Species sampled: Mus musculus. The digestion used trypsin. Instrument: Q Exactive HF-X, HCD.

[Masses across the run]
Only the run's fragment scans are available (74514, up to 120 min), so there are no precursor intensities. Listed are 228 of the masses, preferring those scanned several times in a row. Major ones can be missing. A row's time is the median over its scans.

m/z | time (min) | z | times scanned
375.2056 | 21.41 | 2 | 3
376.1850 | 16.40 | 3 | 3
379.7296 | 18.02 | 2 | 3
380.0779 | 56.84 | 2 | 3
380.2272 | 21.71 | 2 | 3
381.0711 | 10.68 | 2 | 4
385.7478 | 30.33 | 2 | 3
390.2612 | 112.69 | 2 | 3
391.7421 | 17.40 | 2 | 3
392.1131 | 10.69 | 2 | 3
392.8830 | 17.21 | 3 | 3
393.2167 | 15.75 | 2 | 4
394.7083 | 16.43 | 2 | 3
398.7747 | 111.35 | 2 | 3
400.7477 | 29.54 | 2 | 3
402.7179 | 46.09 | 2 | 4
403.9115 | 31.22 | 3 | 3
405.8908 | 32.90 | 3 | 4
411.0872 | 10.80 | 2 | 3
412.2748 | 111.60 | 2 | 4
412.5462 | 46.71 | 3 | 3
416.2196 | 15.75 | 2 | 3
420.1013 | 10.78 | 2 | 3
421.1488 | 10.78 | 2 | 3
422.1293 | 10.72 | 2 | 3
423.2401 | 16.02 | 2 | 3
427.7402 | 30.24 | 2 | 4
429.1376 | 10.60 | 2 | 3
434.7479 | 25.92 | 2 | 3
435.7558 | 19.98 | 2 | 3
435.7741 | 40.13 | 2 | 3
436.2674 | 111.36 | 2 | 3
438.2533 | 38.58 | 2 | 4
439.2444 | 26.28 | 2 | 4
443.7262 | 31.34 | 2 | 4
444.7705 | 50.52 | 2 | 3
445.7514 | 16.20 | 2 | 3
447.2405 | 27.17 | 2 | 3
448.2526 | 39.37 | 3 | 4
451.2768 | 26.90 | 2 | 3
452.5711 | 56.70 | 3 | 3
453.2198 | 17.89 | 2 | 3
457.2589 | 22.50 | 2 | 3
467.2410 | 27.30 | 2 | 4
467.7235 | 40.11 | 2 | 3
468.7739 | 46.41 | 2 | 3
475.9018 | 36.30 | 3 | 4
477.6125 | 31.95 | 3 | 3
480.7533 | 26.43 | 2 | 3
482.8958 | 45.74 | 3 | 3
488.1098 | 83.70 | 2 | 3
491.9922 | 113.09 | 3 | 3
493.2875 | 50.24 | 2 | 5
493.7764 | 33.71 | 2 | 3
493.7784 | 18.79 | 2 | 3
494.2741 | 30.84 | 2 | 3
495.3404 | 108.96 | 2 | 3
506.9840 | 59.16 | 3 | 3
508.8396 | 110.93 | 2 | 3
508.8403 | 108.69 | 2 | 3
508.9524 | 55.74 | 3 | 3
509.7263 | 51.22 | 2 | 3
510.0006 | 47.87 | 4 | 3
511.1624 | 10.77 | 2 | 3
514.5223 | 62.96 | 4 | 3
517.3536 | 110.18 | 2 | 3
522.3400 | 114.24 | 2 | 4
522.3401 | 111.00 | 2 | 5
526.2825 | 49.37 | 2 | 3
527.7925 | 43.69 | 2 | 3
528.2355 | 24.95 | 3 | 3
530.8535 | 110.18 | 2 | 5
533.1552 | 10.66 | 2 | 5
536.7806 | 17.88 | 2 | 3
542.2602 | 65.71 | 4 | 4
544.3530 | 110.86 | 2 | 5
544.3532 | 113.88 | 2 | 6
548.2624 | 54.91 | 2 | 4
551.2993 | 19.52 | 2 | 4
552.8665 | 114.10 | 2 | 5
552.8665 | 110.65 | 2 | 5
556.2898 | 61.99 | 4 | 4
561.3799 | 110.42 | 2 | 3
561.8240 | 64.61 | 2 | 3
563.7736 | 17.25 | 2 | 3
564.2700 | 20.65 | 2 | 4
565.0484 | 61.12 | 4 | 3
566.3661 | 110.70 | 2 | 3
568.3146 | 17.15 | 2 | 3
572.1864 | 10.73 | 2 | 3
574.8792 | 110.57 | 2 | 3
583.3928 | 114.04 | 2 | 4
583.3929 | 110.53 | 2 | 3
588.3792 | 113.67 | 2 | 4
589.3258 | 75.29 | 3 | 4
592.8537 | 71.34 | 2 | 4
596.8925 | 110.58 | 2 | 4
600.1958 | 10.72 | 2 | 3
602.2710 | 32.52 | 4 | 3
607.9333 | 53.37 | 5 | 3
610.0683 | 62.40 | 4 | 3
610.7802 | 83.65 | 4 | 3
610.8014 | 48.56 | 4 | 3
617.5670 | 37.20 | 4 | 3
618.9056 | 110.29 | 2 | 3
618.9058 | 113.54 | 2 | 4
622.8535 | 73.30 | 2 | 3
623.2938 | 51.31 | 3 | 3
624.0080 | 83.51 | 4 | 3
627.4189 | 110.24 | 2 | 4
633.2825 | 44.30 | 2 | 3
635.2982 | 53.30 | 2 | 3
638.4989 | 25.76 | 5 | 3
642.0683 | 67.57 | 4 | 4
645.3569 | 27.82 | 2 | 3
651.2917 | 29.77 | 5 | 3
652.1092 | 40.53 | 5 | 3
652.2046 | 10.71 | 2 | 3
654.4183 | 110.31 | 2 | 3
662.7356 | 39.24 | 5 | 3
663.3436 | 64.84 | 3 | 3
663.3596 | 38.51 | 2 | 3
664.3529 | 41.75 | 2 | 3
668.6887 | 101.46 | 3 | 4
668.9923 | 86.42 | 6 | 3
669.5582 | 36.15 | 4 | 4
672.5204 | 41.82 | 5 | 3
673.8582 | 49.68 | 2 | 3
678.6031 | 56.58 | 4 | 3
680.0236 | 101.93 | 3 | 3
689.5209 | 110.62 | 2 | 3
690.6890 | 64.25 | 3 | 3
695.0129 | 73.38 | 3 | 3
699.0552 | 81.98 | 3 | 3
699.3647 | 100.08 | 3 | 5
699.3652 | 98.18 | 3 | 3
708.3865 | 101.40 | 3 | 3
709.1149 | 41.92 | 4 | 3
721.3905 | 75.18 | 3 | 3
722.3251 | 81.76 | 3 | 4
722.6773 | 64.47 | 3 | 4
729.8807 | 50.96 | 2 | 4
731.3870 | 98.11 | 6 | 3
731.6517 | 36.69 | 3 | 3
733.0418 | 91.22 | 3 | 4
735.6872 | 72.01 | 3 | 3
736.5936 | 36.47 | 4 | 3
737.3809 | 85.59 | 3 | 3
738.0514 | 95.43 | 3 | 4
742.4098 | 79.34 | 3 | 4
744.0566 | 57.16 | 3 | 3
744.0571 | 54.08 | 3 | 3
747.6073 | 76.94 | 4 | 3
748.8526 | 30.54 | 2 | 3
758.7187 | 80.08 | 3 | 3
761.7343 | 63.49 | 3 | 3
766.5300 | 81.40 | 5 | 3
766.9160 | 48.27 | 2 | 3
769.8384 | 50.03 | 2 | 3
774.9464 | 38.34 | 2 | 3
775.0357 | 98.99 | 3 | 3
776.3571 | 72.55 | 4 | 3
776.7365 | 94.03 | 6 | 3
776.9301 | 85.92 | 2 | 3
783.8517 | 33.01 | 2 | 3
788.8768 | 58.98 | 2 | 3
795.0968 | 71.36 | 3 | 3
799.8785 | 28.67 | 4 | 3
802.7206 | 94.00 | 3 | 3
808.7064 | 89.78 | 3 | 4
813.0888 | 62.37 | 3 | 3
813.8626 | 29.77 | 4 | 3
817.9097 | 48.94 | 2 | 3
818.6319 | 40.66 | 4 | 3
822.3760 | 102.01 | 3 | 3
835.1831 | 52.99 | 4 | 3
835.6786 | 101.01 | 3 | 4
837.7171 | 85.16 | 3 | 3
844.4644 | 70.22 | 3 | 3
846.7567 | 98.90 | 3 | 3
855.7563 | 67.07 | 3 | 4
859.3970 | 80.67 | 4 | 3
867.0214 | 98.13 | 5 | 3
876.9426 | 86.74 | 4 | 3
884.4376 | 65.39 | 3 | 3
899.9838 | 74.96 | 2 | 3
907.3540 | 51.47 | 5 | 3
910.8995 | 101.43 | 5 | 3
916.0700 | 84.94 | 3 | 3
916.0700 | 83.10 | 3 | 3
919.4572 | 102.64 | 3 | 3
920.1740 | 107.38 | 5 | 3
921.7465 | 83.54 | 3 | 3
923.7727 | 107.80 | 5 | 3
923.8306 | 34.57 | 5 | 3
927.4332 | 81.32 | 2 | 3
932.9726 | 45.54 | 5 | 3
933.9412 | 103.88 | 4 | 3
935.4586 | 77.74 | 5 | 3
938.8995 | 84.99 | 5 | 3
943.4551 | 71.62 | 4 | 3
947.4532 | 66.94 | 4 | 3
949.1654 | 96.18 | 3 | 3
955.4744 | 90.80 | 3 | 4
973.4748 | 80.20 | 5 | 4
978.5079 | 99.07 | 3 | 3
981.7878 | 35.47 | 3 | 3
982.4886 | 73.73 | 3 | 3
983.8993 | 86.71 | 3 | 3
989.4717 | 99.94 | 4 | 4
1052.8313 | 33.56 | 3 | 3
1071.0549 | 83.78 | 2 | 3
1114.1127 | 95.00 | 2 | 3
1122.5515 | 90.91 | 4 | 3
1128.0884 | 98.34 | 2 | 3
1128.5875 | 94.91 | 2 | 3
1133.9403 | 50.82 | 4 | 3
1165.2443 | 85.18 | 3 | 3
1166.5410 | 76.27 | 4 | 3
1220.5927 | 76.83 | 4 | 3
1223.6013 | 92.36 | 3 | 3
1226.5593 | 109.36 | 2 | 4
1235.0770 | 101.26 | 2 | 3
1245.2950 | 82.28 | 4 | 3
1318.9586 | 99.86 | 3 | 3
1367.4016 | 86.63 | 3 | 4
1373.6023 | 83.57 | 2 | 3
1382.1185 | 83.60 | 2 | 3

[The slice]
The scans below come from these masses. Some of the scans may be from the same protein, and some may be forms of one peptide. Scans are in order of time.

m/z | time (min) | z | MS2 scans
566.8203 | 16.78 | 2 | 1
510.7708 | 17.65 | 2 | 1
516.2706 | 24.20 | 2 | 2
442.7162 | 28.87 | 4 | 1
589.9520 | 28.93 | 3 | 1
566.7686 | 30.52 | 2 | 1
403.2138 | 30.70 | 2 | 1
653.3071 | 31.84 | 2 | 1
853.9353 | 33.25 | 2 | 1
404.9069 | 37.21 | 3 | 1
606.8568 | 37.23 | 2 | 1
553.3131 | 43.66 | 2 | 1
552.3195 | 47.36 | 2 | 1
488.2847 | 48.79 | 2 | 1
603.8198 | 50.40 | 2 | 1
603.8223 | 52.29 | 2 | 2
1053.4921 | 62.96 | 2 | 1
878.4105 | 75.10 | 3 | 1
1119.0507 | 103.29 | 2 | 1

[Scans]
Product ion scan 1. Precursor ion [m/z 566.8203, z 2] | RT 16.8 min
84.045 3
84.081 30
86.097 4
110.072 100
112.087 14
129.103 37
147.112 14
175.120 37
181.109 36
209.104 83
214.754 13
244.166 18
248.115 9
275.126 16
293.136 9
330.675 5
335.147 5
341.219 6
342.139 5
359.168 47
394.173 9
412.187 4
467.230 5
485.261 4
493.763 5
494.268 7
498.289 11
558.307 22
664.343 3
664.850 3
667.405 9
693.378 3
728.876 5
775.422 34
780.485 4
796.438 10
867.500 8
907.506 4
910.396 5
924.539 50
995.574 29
Assigned peaks:
m/z 147.112: y1 +K
m/z 667.405: y5
m/z 780.485: y6 +L
m/z 867.500: y7 +S
m/z 924.539: y8 +G
m/z 995.574: y9 +A
m/z 498.289: y9 2+
m/z 209.104: b2 +HA
m/z 693.378: b7
m/z 493.763: b9 2+ +HR
m/z 129.103: y1-H2O
m/z 907.506: y8-NH3
m/z 248.115: b3-H2O
m/z 335.147: b4-H2O
m/z 485.261: b9-NH3 2+
m/z 181.109: a2
m/z 558.307: parent-NH3 2+
m/z 341.219: internal-LIN
m/z 84.081: imm(K-NH3)
m/z 86.097: imm(L/I)
m/z 110.072: imm(H)
m/z 112.087: imm(R-NH3)
Best candidate: HAGSLINHRK - 0.99
Protein: Zinc finger protein 646 (Zfp646, Q6NV66)

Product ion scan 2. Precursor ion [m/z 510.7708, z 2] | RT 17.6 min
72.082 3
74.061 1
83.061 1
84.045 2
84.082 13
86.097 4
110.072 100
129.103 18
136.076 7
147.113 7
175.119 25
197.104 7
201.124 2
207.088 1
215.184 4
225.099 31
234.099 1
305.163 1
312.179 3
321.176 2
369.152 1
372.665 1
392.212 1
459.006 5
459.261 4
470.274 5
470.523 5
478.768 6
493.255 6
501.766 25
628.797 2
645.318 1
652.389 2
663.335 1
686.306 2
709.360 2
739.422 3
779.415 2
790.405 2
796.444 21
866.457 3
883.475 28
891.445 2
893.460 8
Assigned peaks:
m/z 175.119: y1 +R
m/z 312.179: y2 +H
m/z 652.389: y5 +LIN
m/z 739.422: y6 +S
m/z 796.444: y7 +G
m/z 883.475: y8 +S
m/z 225.099: b2 +HS
m/z 369.152: b4 +GS
m/z 709.360: b7 +LIN
m/z 779.415: y7-NH3
m/z 866.457: y8-NH3
m/z 207.088: b2-H2O
m/z 197.104: a2
m/z 501.766: parent-H2O 2+
m/z 201.124: internal-SL
m/z 86.097: imm(L/I)
m/z 110.072: imm(H)
Best candidate: HSGSLINHR - 0.99
Protein: Zinc finger protein 646 (Zfp646, Q6NV66)

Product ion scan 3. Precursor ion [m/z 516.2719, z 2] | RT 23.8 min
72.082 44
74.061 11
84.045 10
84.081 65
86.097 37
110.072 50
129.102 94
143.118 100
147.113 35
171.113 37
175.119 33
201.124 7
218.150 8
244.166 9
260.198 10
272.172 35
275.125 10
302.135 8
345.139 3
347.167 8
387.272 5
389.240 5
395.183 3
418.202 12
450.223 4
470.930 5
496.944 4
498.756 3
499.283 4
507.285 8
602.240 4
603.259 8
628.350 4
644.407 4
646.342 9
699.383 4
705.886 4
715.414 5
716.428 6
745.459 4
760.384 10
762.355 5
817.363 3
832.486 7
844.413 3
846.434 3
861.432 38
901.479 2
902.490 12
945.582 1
Assigned peaks:
m/z 147.113: y1 +K
m/z 260.198: y2 +L
m/z 389.240: y3 +E
m/z 646.342: y5 +EQ
m/z 760.384: y6 +N
m/z 861.432: y7 +T
m/z 171.113: b2 +AV
m/z 129.102: y1-H2O
m/z 499.283: y4-H2O
m/z 844.413: y7-NH3
m/z 143.118: a2
m/z 244.166: a3
m/z 201.124: internal-VT
m/z 345.139: internal-TNE
m/z 72.082: imm(V)
m/z 74.061: imm(T)
m/z 84.045: imm(E-H2O)
m/z 84.081: imm(K-NH3)
m/z 86.097: imm(L/I)
Best candidate: AVTNEQELK - 0.99
Protein: Transcription termination factor 1a, mitochondrial (Mterf1a, Q8CHZ9) (or a close relative)
Probably co-isolated: HHQEALSTKEVIR, 3+, precursor 516.61. Ions: y1 175.119, b2 275.125, y3 387.272, y5 644.407, y6 745.459, y7 832.486

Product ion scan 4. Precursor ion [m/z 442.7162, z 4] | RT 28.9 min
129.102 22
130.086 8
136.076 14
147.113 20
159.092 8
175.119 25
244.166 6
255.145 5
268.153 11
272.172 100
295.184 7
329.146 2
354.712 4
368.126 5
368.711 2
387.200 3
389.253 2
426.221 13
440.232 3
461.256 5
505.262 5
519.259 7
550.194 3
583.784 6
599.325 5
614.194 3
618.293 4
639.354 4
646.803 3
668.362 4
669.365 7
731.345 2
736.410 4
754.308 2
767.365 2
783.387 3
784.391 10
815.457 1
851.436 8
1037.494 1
Assigned peaks:
m/z 175.119: y1 +R
m/z 272.172: y2 +P
m/z 387.200: y3 +D
m/z 736.410: b6
m/z 368.711: b6 2+
m/z 851.436: b7 +D
m/z 426.221: b7 2+
m/z 519.259: b8 2+ +W
m/z 583.784: b9 2+ +E
m/z 255.145: y2-NH3
m/z 440.232: y4-H2O
m/z 618.293: b10-H2O 2+
m/z 646.803: b11-H2O 2+
m/z 159.092: imm(W)
Best candidate: LVRETHDWESGADPR - 0.99
Protein: Zinc finger protein 646 (Zfp646, Q6NV66)

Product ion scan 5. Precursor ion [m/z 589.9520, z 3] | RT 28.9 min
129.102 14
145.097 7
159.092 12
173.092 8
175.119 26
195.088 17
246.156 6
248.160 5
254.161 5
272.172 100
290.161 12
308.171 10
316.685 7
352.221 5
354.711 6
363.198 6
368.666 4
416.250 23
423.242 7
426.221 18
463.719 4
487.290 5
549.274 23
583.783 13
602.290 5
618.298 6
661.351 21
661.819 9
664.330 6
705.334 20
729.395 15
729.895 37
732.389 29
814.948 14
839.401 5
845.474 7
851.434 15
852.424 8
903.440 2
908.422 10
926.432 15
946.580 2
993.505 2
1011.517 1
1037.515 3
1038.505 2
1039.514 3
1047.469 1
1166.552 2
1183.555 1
Same neutral mass as scan 4, at another charge and at about the same time. Shared peaks include scan 4's b7, b7 2+, b9 2+, y1 and y2.
Assigned peaks:
m/z 175.119: y1 +R
m/z 272.172: y2 +P
m/z 602.290: y6
m/z 851.434: b7
m/z 426.221: b7 2+
m/z 1037.515: b8 +W
m/z 1166.552: b9 +E
m/z 583.783: b9 2+
m/z 254.161: y2-H2O
m/z 618.298: b10-H2O 2+
m/z 159.092: imm(W)
Best candidate: LVRETHDWESGADPR - 0.90
Protein: Zinc finger protein 646 (Zfp646, Q6NV66)

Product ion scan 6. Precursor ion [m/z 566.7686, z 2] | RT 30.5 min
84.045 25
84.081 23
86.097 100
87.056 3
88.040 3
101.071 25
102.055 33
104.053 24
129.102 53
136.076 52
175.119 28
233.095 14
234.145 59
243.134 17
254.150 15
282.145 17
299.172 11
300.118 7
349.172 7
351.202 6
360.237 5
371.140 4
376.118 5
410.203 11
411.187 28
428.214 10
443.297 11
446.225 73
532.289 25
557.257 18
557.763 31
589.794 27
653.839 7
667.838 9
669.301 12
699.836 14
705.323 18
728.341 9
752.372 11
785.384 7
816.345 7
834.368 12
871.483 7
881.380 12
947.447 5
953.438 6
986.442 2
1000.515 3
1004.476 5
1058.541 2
Assigned peaks:
m/z 234.145: y2 +SK
m/z 349.172: y3 +D
m/z 446.225: y4 +P
m/z 705.323: y6 +MQ
m/z 834.368: y7 +E
m/z 947.447: y8 +L
m/z 1004.476: y9 +G
m/z 299.172: b3 +QGL
m/z 428.214: b4 +E
m/z 129.102: y1-H2O
m/z 557.257: y5-NH3
m/z 282.145: b3-NH3
m/z 410.203: b4-H2O
m/z 411.187: b4-NH3
m/z 669.301: b6-H2O
m/z 881.380: b8-H2O
m/z 101.071: a1
m/z 557.763: parent-H2O 2+
m/z 243.134: internal-LE
m/z 300.118: internal-PDS
m/z 84.045: imm(E-H2O)
m/z 84.081: imm(K-NH3)
m/z 86.097: imm(L/I)
m/z 88.040: imm(D)
m/z 102.055: imm(E)
m/z 104.053: imm(M)
Best candidate: QGLEMQPDSK - 0.99
Protein: Zinc finger protein 646 (Zfp646, Q6NV66)

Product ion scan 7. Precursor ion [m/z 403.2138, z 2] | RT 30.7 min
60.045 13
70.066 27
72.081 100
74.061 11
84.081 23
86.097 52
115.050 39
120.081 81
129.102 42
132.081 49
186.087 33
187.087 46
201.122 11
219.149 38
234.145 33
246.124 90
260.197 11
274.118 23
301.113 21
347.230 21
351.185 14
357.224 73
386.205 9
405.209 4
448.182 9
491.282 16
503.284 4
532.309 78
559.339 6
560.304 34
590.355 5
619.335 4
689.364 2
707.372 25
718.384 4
Assigned peaks:
m/z 234.145: y2 +SK
m/z 347.230: y3 +L
m/z 532.309: y5 +GQ
m/z 718.384: y6 +W
m/z 274.118: b2 +SW
m/z 129.102: y1-H2O
m/z 351.185: y6-NH3 2+
m/z 60.045: a1
m/z 246.124: a2
m/z 386.205: internal-GQLS
m/z 84.081: imm(K-NH3)
m/z 86.097: imm(L/I)
Best candidate: SWGQLSK - 0.90
Protein: Zinc finger protein 646 (Zfp646, Q6NV66)

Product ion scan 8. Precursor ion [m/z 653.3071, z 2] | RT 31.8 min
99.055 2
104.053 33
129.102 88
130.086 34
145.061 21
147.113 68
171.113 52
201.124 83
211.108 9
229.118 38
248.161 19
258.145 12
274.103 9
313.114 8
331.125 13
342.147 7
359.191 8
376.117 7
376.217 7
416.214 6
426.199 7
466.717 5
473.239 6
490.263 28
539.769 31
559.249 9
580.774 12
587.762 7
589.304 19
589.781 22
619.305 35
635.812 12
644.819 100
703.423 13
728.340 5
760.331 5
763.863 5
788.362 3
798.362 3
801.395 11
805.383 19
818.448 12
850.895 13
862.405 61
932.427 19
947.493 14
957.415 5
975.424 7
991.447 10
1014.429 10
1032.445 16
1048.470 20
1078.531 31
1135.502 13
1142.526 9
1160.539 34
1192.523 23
Assigned peaks:
m/z 147.113: y1 +K
m/z 248.161: y2 +T
m/z 376.217: y3 +Q
m/z 490.263: y4 +N
m/z 619.305: y5 +E
m/z 805.383: y6 +W
m/z 862.405: y7 +G
m/z 991.447: y8 +E
m/z 1048.470: y9 +G
m/z 1135.502: y10 +S
m/z 1192.523: y11 +G
m/z 171.113: b2 +LG
m/z 258.145: b3 +S
m/z 129.102: y1-H2O
m/z 130.086: y1-NH3
m/z 359.191: y3-NH3
m/z 473.239: y4-NH3
m/z 788.362: y6-NH3
m/z 559.249: y10-H2O 2+
m/z 587.762: y11-H2O 2+
m/z 426.199: b5-H2O
m/z 274.103: internal-SGE
m/z 331.125: internal-GSGE
Best candidate: LGSGEGWENQTK - 0.99
Protein: Zinc finger protein 646 (Zfp646, Q6NV66)

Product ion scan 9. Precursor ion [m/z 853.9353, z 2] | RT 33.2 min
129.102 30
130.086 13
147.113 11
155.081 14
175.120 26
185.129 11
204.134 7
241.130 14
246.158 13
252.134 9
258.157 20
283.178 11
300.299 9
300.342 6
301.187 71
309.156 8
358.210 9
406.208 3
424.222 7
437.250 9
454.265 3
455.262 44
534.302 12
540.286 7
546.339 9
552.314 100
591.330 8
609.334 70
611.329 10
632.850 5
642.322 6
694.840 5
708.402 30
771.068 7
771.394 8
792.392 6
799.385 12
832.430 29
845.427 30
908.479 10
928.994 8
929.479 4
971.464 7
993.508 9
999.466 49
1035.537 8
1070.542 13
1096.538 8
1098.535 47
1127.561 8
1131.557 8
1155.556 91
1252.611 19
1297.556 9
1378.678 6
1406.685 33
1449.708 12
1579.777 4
Assigned peaks:
m/z 147.113: y1 +K
m/z 204.134: y2 +G
m/z 301.187: y3 +P
m/z 358.210: y4 +G
m/z 455.262: y5 +P
m/z 552.314: y6 +P
m/z 609.334: y7 +G
m/z 708.402: y8 +V
m/z 908.479: y10 +AE
m/z 1096.538: y12 +GM
m/z 1449.708: y16
m/z 258.157: b2 +TR
m/z 540.286: b5 +GPQ
m/z 611.329: b6 +A
m/z 799.385: b8 +GM
m/z 999.466: b10 +AE
m/z 1098.535: b11 +V
m/z 1155.556: b12 +G
m/z 1252.611: b13 +P
m/z 1406.685: b15 +PG
m/z 129.102: y1-H2O
m/z 130.086: y1-NH3
m/z 283.178: y3-H2O
m/z 241.130: b2-NH3
m/z 694.840: b15-H2O 2+
m/z 771.394: a8
m/z 1070.542: a11
m/z 1127.561: a12
m/z 845.427: parent-NH3 2+
m/z 155.081: internal-GP
m/z 252.134: internal-GPP
m/z 309.156: internal-GPPG
m/z 406.208: internal-PPGPG
Best candidate: TRGPQAGMAEVGPPGPGK - 0.99
Protein: Zinc finger protein 646 (Zfp646, Q6NV66)

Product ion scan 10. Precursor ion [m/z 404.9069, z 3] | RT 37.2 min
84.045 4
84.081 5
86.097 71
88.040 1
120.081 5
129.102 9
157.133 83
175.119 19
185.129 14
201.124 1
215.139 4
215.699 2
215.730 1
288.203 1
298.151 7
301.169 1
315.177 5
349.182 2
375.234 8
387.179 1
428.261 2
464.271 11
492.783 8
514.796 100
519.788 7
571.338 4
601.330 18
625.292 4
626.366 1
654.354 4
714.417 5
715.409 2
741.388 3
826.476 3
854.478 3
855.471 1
Assigned peaks:
m/z 175.119: y1 +R
m/z 288.203: y2 +L
m/z 375.234: y3 +S
m/z 601.330: y5 +PE
m/z 301.169: y5 2+
m/z 714.417: y6 +I
m/z 464.271: y8 2+ +GR
m/z 514.796: y9 2+ +T
m/z 571.338: y10 2+ +I
m/z 185.129: b2 +AI
m/z 157.133: a2
m/z 201.124: internal-SL
m/z 215.139: internal-IT
m/z 315.177: internal-TGR
m/z 428.261: internal-ITGR
m/z 84.045: imm(E-H2O)
m/z 86.097: imm(L/I)
Best candidate: AITGRIPESLR - 0.99
Protein: C-terminal-binding protein 2 (Ctbp2, P56546)

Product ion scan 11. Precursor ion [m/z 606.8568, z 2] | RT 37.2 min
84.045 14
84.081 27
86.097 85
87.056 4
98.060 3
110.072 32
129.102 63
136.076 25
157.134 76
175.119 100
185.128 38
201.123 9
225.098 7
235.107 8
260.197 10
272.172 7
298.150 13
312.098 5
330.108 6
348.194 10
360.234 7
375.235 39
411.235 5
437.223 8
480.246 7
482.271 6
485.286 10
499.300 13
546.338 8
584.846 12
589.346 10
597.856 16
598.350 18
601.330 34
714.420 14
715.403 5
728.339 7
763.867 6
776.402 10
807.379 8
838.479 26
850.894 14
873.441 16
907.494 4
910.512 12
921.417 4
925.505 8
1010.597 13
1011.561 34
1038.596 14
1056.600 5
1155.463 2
The same neutral mass as scan 10, in a different charge state and at about the same time. The peaks in common include scan 10's b2, y1, y3, y5 and y6.
Assigned peaks:
m/z 175.119: y1 +R
m/z 375.235: y3 +SL
m/z 601.330: y5 +PE
m/z 714.420: y6 +I
m/z 185.128: b2 +AI
m/z 499.300: b5 +TGR
m/z 838.479: b8 +IPE
m/z 925.505: b9 +S
m/z 1038.596: b10 +L
m/z 910.512: y8-NH3
m/z 1011.561: y9-NH3
m/z 482.271: b5-NH3
m/z 907.494: b9-H2O
m/z 157.134: a2
m/z 1010.597: a10
m/z 597.856: parent-H2O 2+
m/z 201.123: internal-SL
m/z 84.045: imm(E-H2O)
m/z 86.097: imm(L/I)
Best candidate: AITGRIPESLR - 0.99
Protein: C-terminal-binding protein 2 (Ctbp2, P56546)

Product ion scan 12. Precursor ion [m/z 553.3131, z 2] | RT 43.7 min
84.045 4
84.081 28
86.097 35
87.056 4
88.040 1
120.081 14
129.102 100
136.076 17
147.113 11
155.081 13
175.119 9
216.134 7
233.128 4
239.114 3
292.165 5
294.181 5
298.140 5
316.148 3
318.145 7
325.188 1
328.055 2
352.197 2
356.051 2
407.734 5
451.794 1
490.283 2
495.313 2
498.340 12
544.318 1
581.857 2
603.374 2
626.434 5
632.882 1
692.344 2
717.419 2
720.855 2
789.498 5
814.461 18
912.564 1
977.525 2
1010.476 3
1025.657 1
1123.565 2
Assigned peaks:
m/z 175.119: y1 +R
m/z 490.283: y4 +MAL
m/z 814.461: y7 +PNL
m/z 407.734: y7 2+
m/z 977.525: y8 +Y
m/z 292.165: b2 +KY
m/z 325.188: internal-PNL
m/z 84.081: imm(K-NH3)
m/z 86.097: imm(L/I)
m/z 87.056: imm(N)
m/z 136.076: imm(Y)
Best candidate: KYPNLMALR - 0.99
Protein: Zinc finger protein 646 (Zfp646, Q6NV66)

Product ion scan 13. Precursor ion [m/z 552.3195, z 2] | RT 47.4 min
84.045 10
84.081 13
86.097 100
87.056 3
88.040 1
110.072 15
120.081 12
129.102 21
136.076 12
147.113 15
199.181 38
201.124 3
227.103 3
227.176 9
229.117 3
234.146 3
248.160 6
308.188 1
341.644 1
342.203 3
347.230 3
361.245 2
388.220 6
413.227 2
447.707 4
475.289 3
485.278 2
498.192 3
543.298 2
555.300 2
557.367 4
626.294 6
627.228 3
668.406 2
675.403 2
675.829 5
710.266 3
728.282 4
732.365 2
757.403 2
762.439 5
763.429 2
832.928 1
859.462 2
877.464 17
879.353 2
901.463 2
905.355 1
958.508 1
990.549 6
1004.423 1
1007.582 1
Assigned peaks:
m/z 147.113: y1 +K
m/z 361.245: y3 +TL
m/z 475.289: y4 +N
m/z 675.403: y6 +SI
m/z 762.439: y7 +S
m/z 877.464: y8 +D
m/z 990.549: y9 +L
m/z 227.176: b2 +IL
m/z 342.203: b3 +D
m/z 129.102: y1-H2O
m/z 859.462: y8-H2O
m/z 199.181: a2
m/z 201.124: internal-SI
m/z 229.117: internal-LD
m/z 84.081: imm(K-NH3)
m/z 86.097: imm(L/I)
m/z 87.056: imm(N)
m/z 88.040: imm(D)
Best candidate: ILDSSINTLK - 0.99
Protein: Transcription termination factor 1a, mitochondrial (Mterf1a, Q8CHZ9) (or a close relative)

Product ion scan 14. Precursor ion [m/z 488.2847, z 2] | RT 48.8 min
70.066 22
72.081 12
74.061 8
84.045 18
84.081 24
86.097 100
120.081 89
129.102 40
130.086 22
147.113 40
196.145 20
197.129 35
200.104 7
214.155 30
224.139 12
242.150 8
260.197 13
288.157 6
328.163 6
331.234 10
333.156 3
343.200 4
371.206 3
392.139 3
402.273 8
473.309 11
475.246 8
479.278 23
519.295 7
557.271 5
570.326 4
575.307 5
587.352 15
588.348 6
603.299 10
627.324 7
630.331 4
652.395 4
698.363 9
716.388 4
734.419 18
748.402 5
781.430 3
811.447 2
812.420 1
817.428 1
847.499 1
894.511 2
Assigned peaks:
m/z 147.113: y1 +K
m/z 260.197: y2 +L
m/z 331.234: y3 +A
m/z 402.273: y4 +A
m/z 473.309: y5 +A
m/z 587.352: y6 +N
m/z 734.419: y7 +F
m/z 847.499: y8 +L
m/z 242.150: b2 +QL
m/z 129.102: y1-H2O
m/z 130.086: y1-NH3
m/z 570.326: y6-NH3
m/z 224.139: b2-H2O
m/z 371.206: b3-H2O
m/z 557.271: b5-NH3
m/z 627.324: b6-H2O
m/z 698.363: b7-H2O
m/z 811.447: b8-H2O
m/z 214.155: a2
m/z 479.278: parent-H2O 2+
m/z 328.163: internal-NAAA
m/z 333.156: internal-FNA
m/z 84.045: imm(Q-NH3)
m/z 84.081: imm(K-NH3)
m/z 86.097: imm(L/I)
m/z 120.081: imm(F)
Best candidate: QLFNAAALK - 0.99
Protein: Zinc finger protein 646 (Zfp646, Q6NV66)

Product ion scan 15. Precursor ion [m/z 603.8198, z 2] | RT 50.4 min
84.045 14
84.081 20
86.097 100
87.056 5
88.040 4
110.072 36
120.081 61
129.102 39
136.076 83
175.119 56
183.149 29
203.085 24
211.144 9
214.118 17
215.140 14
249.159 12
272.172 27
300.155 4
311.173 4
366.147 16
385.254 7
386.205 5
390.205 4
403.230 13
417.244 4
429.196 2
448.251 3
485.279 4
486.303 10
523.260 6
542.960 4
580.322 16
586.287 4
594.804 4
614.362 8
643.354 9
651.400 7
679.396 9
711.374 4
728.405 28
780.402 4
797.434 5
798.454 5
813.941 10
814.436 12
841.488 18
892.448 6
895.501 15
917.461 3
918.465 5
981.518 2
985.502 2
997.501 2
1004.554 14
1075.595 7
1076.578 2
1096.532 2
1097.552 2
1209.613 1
Assigned peaks:
m/z 175.119: y1 +R
m/z 272.172: y2 +P
m/z 385.254: y3 +L
m/z 486.303: y4 +T
m/z 614.362: y5 +Q
m/z 728.405: y6 +N
m/z 841.488: y7 +L
m/z 1004.554: y8 +Y
m/z 1075.595: y9 +A
m/z 203.085: b2 +MA
m/z 366.147: b3 +Y
m/z 711.374: y6-NH3
m/z 917.461: b8-H2O
m/z 183.149: internal-LP-CO
m/z 211.144: internal-LP
m/z 215.140: internal-TL
m/z 84.045: imm(Q-NH3)
m/z 86.097: imm(L/I)
m/z 87.056: imm(N)
m/z 136.076: imm(Y)
Best candidate: MAYLNQTLPR - 0.99
Protein: ATP-dependent DNA helicase DDX11 (Ddx11, Q6AXC6)

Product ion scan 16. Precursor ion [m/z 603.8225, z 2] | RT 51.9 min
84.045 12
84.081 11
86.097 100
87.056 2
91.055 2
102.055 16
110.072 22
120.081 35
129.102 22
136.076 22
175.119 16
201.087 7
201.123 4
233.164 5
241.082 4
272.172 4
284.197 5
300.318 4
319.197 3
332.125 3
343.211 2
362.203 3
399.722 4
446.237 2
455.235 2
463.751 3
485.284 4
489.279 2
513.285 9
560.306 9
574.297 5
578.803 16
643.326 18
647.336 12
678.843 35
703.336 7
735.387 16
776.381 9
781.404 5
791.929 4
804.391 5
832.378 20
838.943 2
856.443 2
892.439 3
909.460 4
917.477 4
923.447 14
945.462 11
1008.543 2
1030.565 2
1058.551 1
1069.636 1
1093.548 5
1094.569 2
Assigned peaks:
m/z 362.203: y4
m/z 776.381: y8
m/z 923.447: y9 +F
m/z 1093.548: y11 +GI
m/z 284.197: b3 +IGI
m/z 560.306: b5 +FE
m/z 647.336: b6 +S
m/z 129.102: y1-H2O
m/z 84.045: imm(E-H2O)
m/z 84.081: imm(K-NH3)
m/z 86.097: imm(L/I)
m/z 102.055: imm(E)
m/z 120.081: imm(F)
Best candidate: IGIFESPTGTGK - 0.99
Protein: ATP-dependent DNA helicase DDX11 (Ddx11, Q6AXC6)
Probably co-isolated: TRTSQEELLAEMVQGQNRAPR, 4+, precursor 604.31. Ions: y1 175.119, y2 272.172, y3 343.211, b4 446.237, b5 574.297, b6 703.336, b7 832.378, b8 945.462, b9 1058.551

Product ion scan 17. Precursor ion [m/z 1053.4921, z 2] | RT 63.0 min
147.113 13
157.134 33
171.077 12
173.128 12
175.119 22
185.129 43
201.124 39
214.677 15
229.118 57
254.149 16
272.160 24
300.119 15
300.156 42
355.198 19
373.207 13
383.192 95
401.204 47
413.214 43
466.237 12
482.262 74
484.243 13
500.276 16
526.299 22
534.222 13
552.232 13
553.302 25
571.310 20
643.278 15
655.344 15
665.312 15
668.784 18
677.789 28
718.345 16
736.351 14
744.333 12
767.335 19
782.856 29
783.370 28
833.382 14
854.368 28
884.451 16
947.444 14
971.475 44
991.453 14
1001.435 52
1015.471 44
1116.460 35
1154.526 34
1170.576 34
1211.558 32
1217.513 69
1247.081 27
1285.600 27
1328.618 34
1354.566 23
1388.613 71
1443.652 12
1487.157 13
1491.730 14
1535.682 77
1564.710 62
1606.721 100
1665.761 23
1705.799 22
Assigned peaks:
m/z 147.113: y1 +K
m/z 413.214: y3 +HE
m/z 526.299: y4 +I
m/z 655.344: y5 +E
m/z 884.451: y7 +TQ
m/z 971.475: y8 +S
m/z 1170.576: y10 +AQ
m/z 1285.600: y11 +D
m/z 1388.613: y12 +C
m/z 1535.682: y13 +F
m/z 1606.721: y14 +A
m/z 1705.799: y15 +V
m/z 229.118: b2 +DL
m/z 300.156: b3 +A
m/z 401.204: b4 +T
m/z 500.276: b5 +V
m/z 571.310: b6 +A
m/z 383.192: b4-H2O
m/z 482.262: b5-H2O
m/z 553.302: b6-H2O
m/z 201.124: a2
m/z 272.160: a3
Best candidate: DLATVAFCDAQSTQEIHEK - 0.99
Protein: C-terminal-binding protein 2 (Ctbp2, P56546)
Probably co-isolated: LASTEYAIYDHNITPLHTDFSGSSTERM, 3+, precursor 1052.82. Ions: b2 185.129, b4 373.207, b6 665.312, b7 736.351, y7 767.335, y8 854.368, y9 1001.435, y10 1116.460, y11 1217.513, y12 1354.566, y14 1564.710, y15 1665.761

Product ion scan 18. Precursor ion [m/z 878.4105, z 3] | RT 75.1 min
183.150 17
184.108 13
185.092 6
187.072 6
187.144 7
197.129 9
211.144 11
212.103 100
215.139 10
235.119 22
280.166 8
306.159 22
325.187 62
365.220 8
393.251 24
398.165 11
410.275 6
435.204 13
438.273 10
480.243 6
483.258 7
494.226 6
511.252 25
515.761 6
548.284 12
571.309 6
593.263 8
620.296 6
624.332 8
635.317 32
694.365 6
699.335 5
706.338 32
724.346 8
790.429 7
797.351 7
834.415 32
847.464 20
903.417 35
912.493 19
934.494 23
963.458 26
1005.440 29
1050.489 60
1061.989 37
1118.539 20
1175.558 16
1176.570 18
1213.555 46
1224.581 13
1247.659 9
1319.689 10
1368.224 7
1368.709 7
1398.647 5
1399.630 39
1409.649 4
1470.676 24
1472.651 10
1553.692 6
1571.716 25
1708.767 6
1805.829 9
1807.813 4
Assigned peaks:
m/z 306.159: y2 +MR
m/z 435.204: y3 +E
m/z 548.284: y4 +L
m/z 635.317: y5 +S
m/z 834.415: y7 +QA
m/z 963.458: y8 +E
m/z 1050.489: y9 +S
m/z 1213.555: y10 +Y
m/z 1399.630: y11 +W
m/z 1470.676: y12 +A
m/z 1571.716: y13 +T
m/z 1708.767: y14 +H
m/z 1805.829: y15 +P
m/z 903.417: y15 2+
m/z 1005.440: y17 2+ +CT
m/z 1061.989: y18 2+ +I
m/z 1118.539: y19 2+ +L
m/z 1175.558: y20 2+ +N
m/z 187.072: b2 +DA
m/z 398.165: b4 +PN
m/z 511.252: b5 +L
m/z 624.332: b6 +I
m/z 1553.692: y13-H2O
m/z 494.226: b5-NH3
m/z 483.258: a5
m/z 184.108: internal-PN-CO
m/z 212.103: internal-PN
m/z 235.119: internal-PH
m/z 325.187: internal-PNL
m/z 438.273: internal-PNLI
Best candidate: DAPNLICTPHTAWYSEQASLEMR - 0.99
Protein: C-terminal-binding protein 2 (Ctbp2, P56546)

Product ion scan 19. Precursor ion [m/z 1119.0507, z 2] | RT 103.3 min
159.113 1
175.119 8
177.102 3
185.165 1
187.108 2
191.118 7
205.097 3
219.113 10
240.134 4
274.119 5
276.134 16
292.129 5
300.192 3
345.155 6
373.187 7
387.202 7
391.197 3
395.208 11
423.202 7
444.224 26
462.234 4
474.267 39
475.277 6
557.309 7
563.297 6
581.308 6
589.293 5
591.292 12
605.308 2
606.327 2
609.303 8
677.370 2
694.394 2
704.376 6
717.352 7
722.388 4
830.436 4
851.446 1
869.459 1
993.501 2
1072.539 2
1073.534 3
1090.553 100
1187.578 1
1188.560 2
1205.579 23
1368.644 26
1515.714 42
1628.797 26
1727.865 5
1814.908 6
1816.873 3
Assigned peaks:
m/z 175.119: y1 +R
m/z 474.267: y4 +GIE
m/z 589.293: y5 +D
m/z 717.352: y6 +Q
m/z 830.436: y7 +L
m/z 993.501: y8 +Y
m/z 1090.553: y9 +P
m/z 1205.579: y10 +D
m/z 1368.644: y11 +Y
m/z 1515.714: y12 +F
m/z 1628.797: y13 +I
m/z 1727.865: y14 +V
m/z 1814.908: y15 +S
m/z 219.113: b2 +AF
m/z 276.134: b3 +G
m/z 423.202: b4 +F
m/z 609.303: b6 +SV
m/z 722.388: b7 +I
m/z 869.459: b8 +F
m/z 1072.539: y9-H2O
m/z 1073.534: y9-NH3
m/z 1187.578: y10-H2O
m/z 1188.560: y10-NH3
m/z 591.292: b6-H2O
m/z 704.376: b7-H2O
m/z 851.446: b8-H2O
m/z 191.118: a2
m/z 395.208: a4
m/z 581.308: a6
m/z 694.394: a7
m/z 159.113: internal-SV-CO
m/z 177.102: internal-FG-CO
m/z 187.108: internal-SV
m/z 205.097: internal-FG
m/z 274.119: internal-GFS-H2O
m/z 292.129: internal-GFS
m/z 300.192: internal-SVI
m/z 391.197: internal-GFSV
Best candidate: AFGFSVIFYDPYLQDGIER - 0.99
Protein: C-terminal-binding protein 2 (Ctbp2, P56546)

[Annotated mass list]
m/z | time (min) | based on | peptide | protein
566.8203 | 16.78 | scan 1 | HAGSLINHRK | Zfp646
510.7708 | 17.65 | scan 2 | HSGSLINHR | Zfp646
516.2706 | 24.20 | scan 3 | AVTNEQELK | Mterf1a (or a close relative)
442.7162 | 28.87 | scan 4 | LVRETHDWESGADPR | Zfp646
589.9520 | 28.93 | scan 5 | LVRETHDWESGADPR | Zfp646
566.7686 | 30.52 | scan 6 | QGLEMQPDSK | Zfp646
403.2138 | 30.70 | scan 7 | SWGQLSK | Zfp646
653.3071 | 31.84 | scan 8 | LGSGEGWENQTK | Zfp646
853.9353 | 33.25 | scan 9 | TRGPQAGMAEVGPPGPGK | Zfp646
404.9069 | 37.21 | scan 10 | AITGRIPESLR | Ctbp2
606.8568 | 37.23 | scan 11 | AITGRIPESLR | Ctbp2
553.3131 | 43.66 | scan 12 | KYPNLMALR | Zfp646
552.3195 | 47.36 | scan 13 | ILDSSINTLK | Mterf1a (or a close relative)
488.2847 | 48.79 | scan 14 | QLFNAAALK | Zfp646
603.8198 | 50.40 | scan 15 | MAYLNQTLPR | Ddx11
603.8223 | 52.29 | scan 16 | IGIFESPTGTGK | Ddx11
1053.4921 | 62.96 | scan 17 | DLATVAFCDAQSTQEIHEK | Ctbp2
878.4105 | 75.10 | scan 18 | DAPNLICTPHTAWYSEQASLEMR | Ctbp2
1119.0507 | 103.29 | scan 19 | AFGFSVIFYDPYLQDGIER | Ctbp2

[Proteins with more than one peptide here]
- Scans 1, 2, 4, 5, 6, 7, 8, 9, 12 and 14: 9 peptides of Zinc finger protein 646 (Zfp646, Q6NV66). These scans cover residues 123-149, 164-173, 333-339, 377-386, 401-409, 492-500, 617-625 and 1586-1603 of its 1788 residues.
- Scans 3 and 13: 2 peptides of Transcription termination factor 1a, mitochondrial (Mterf1a, Q8CHZ9). These scans cover residues 82-90 and 333-342 of its 379 residues. Each could also come from a close relative.
- Scans 10, 11, 17, 18 and 19: 4 peptides of C-terminal-binding protein 2 (Ctbp2, P56546). These scans cover residues 53-71, 201-219, 312-334 and 344-354 of its 445 residues.
- Scans 15 and 16: 2 peptides of ATP-dependent DNA helicase DDX11 (Ddx11, Q6AXC6). These scans cover residues 39-50 and 810-819 of its 906 residues.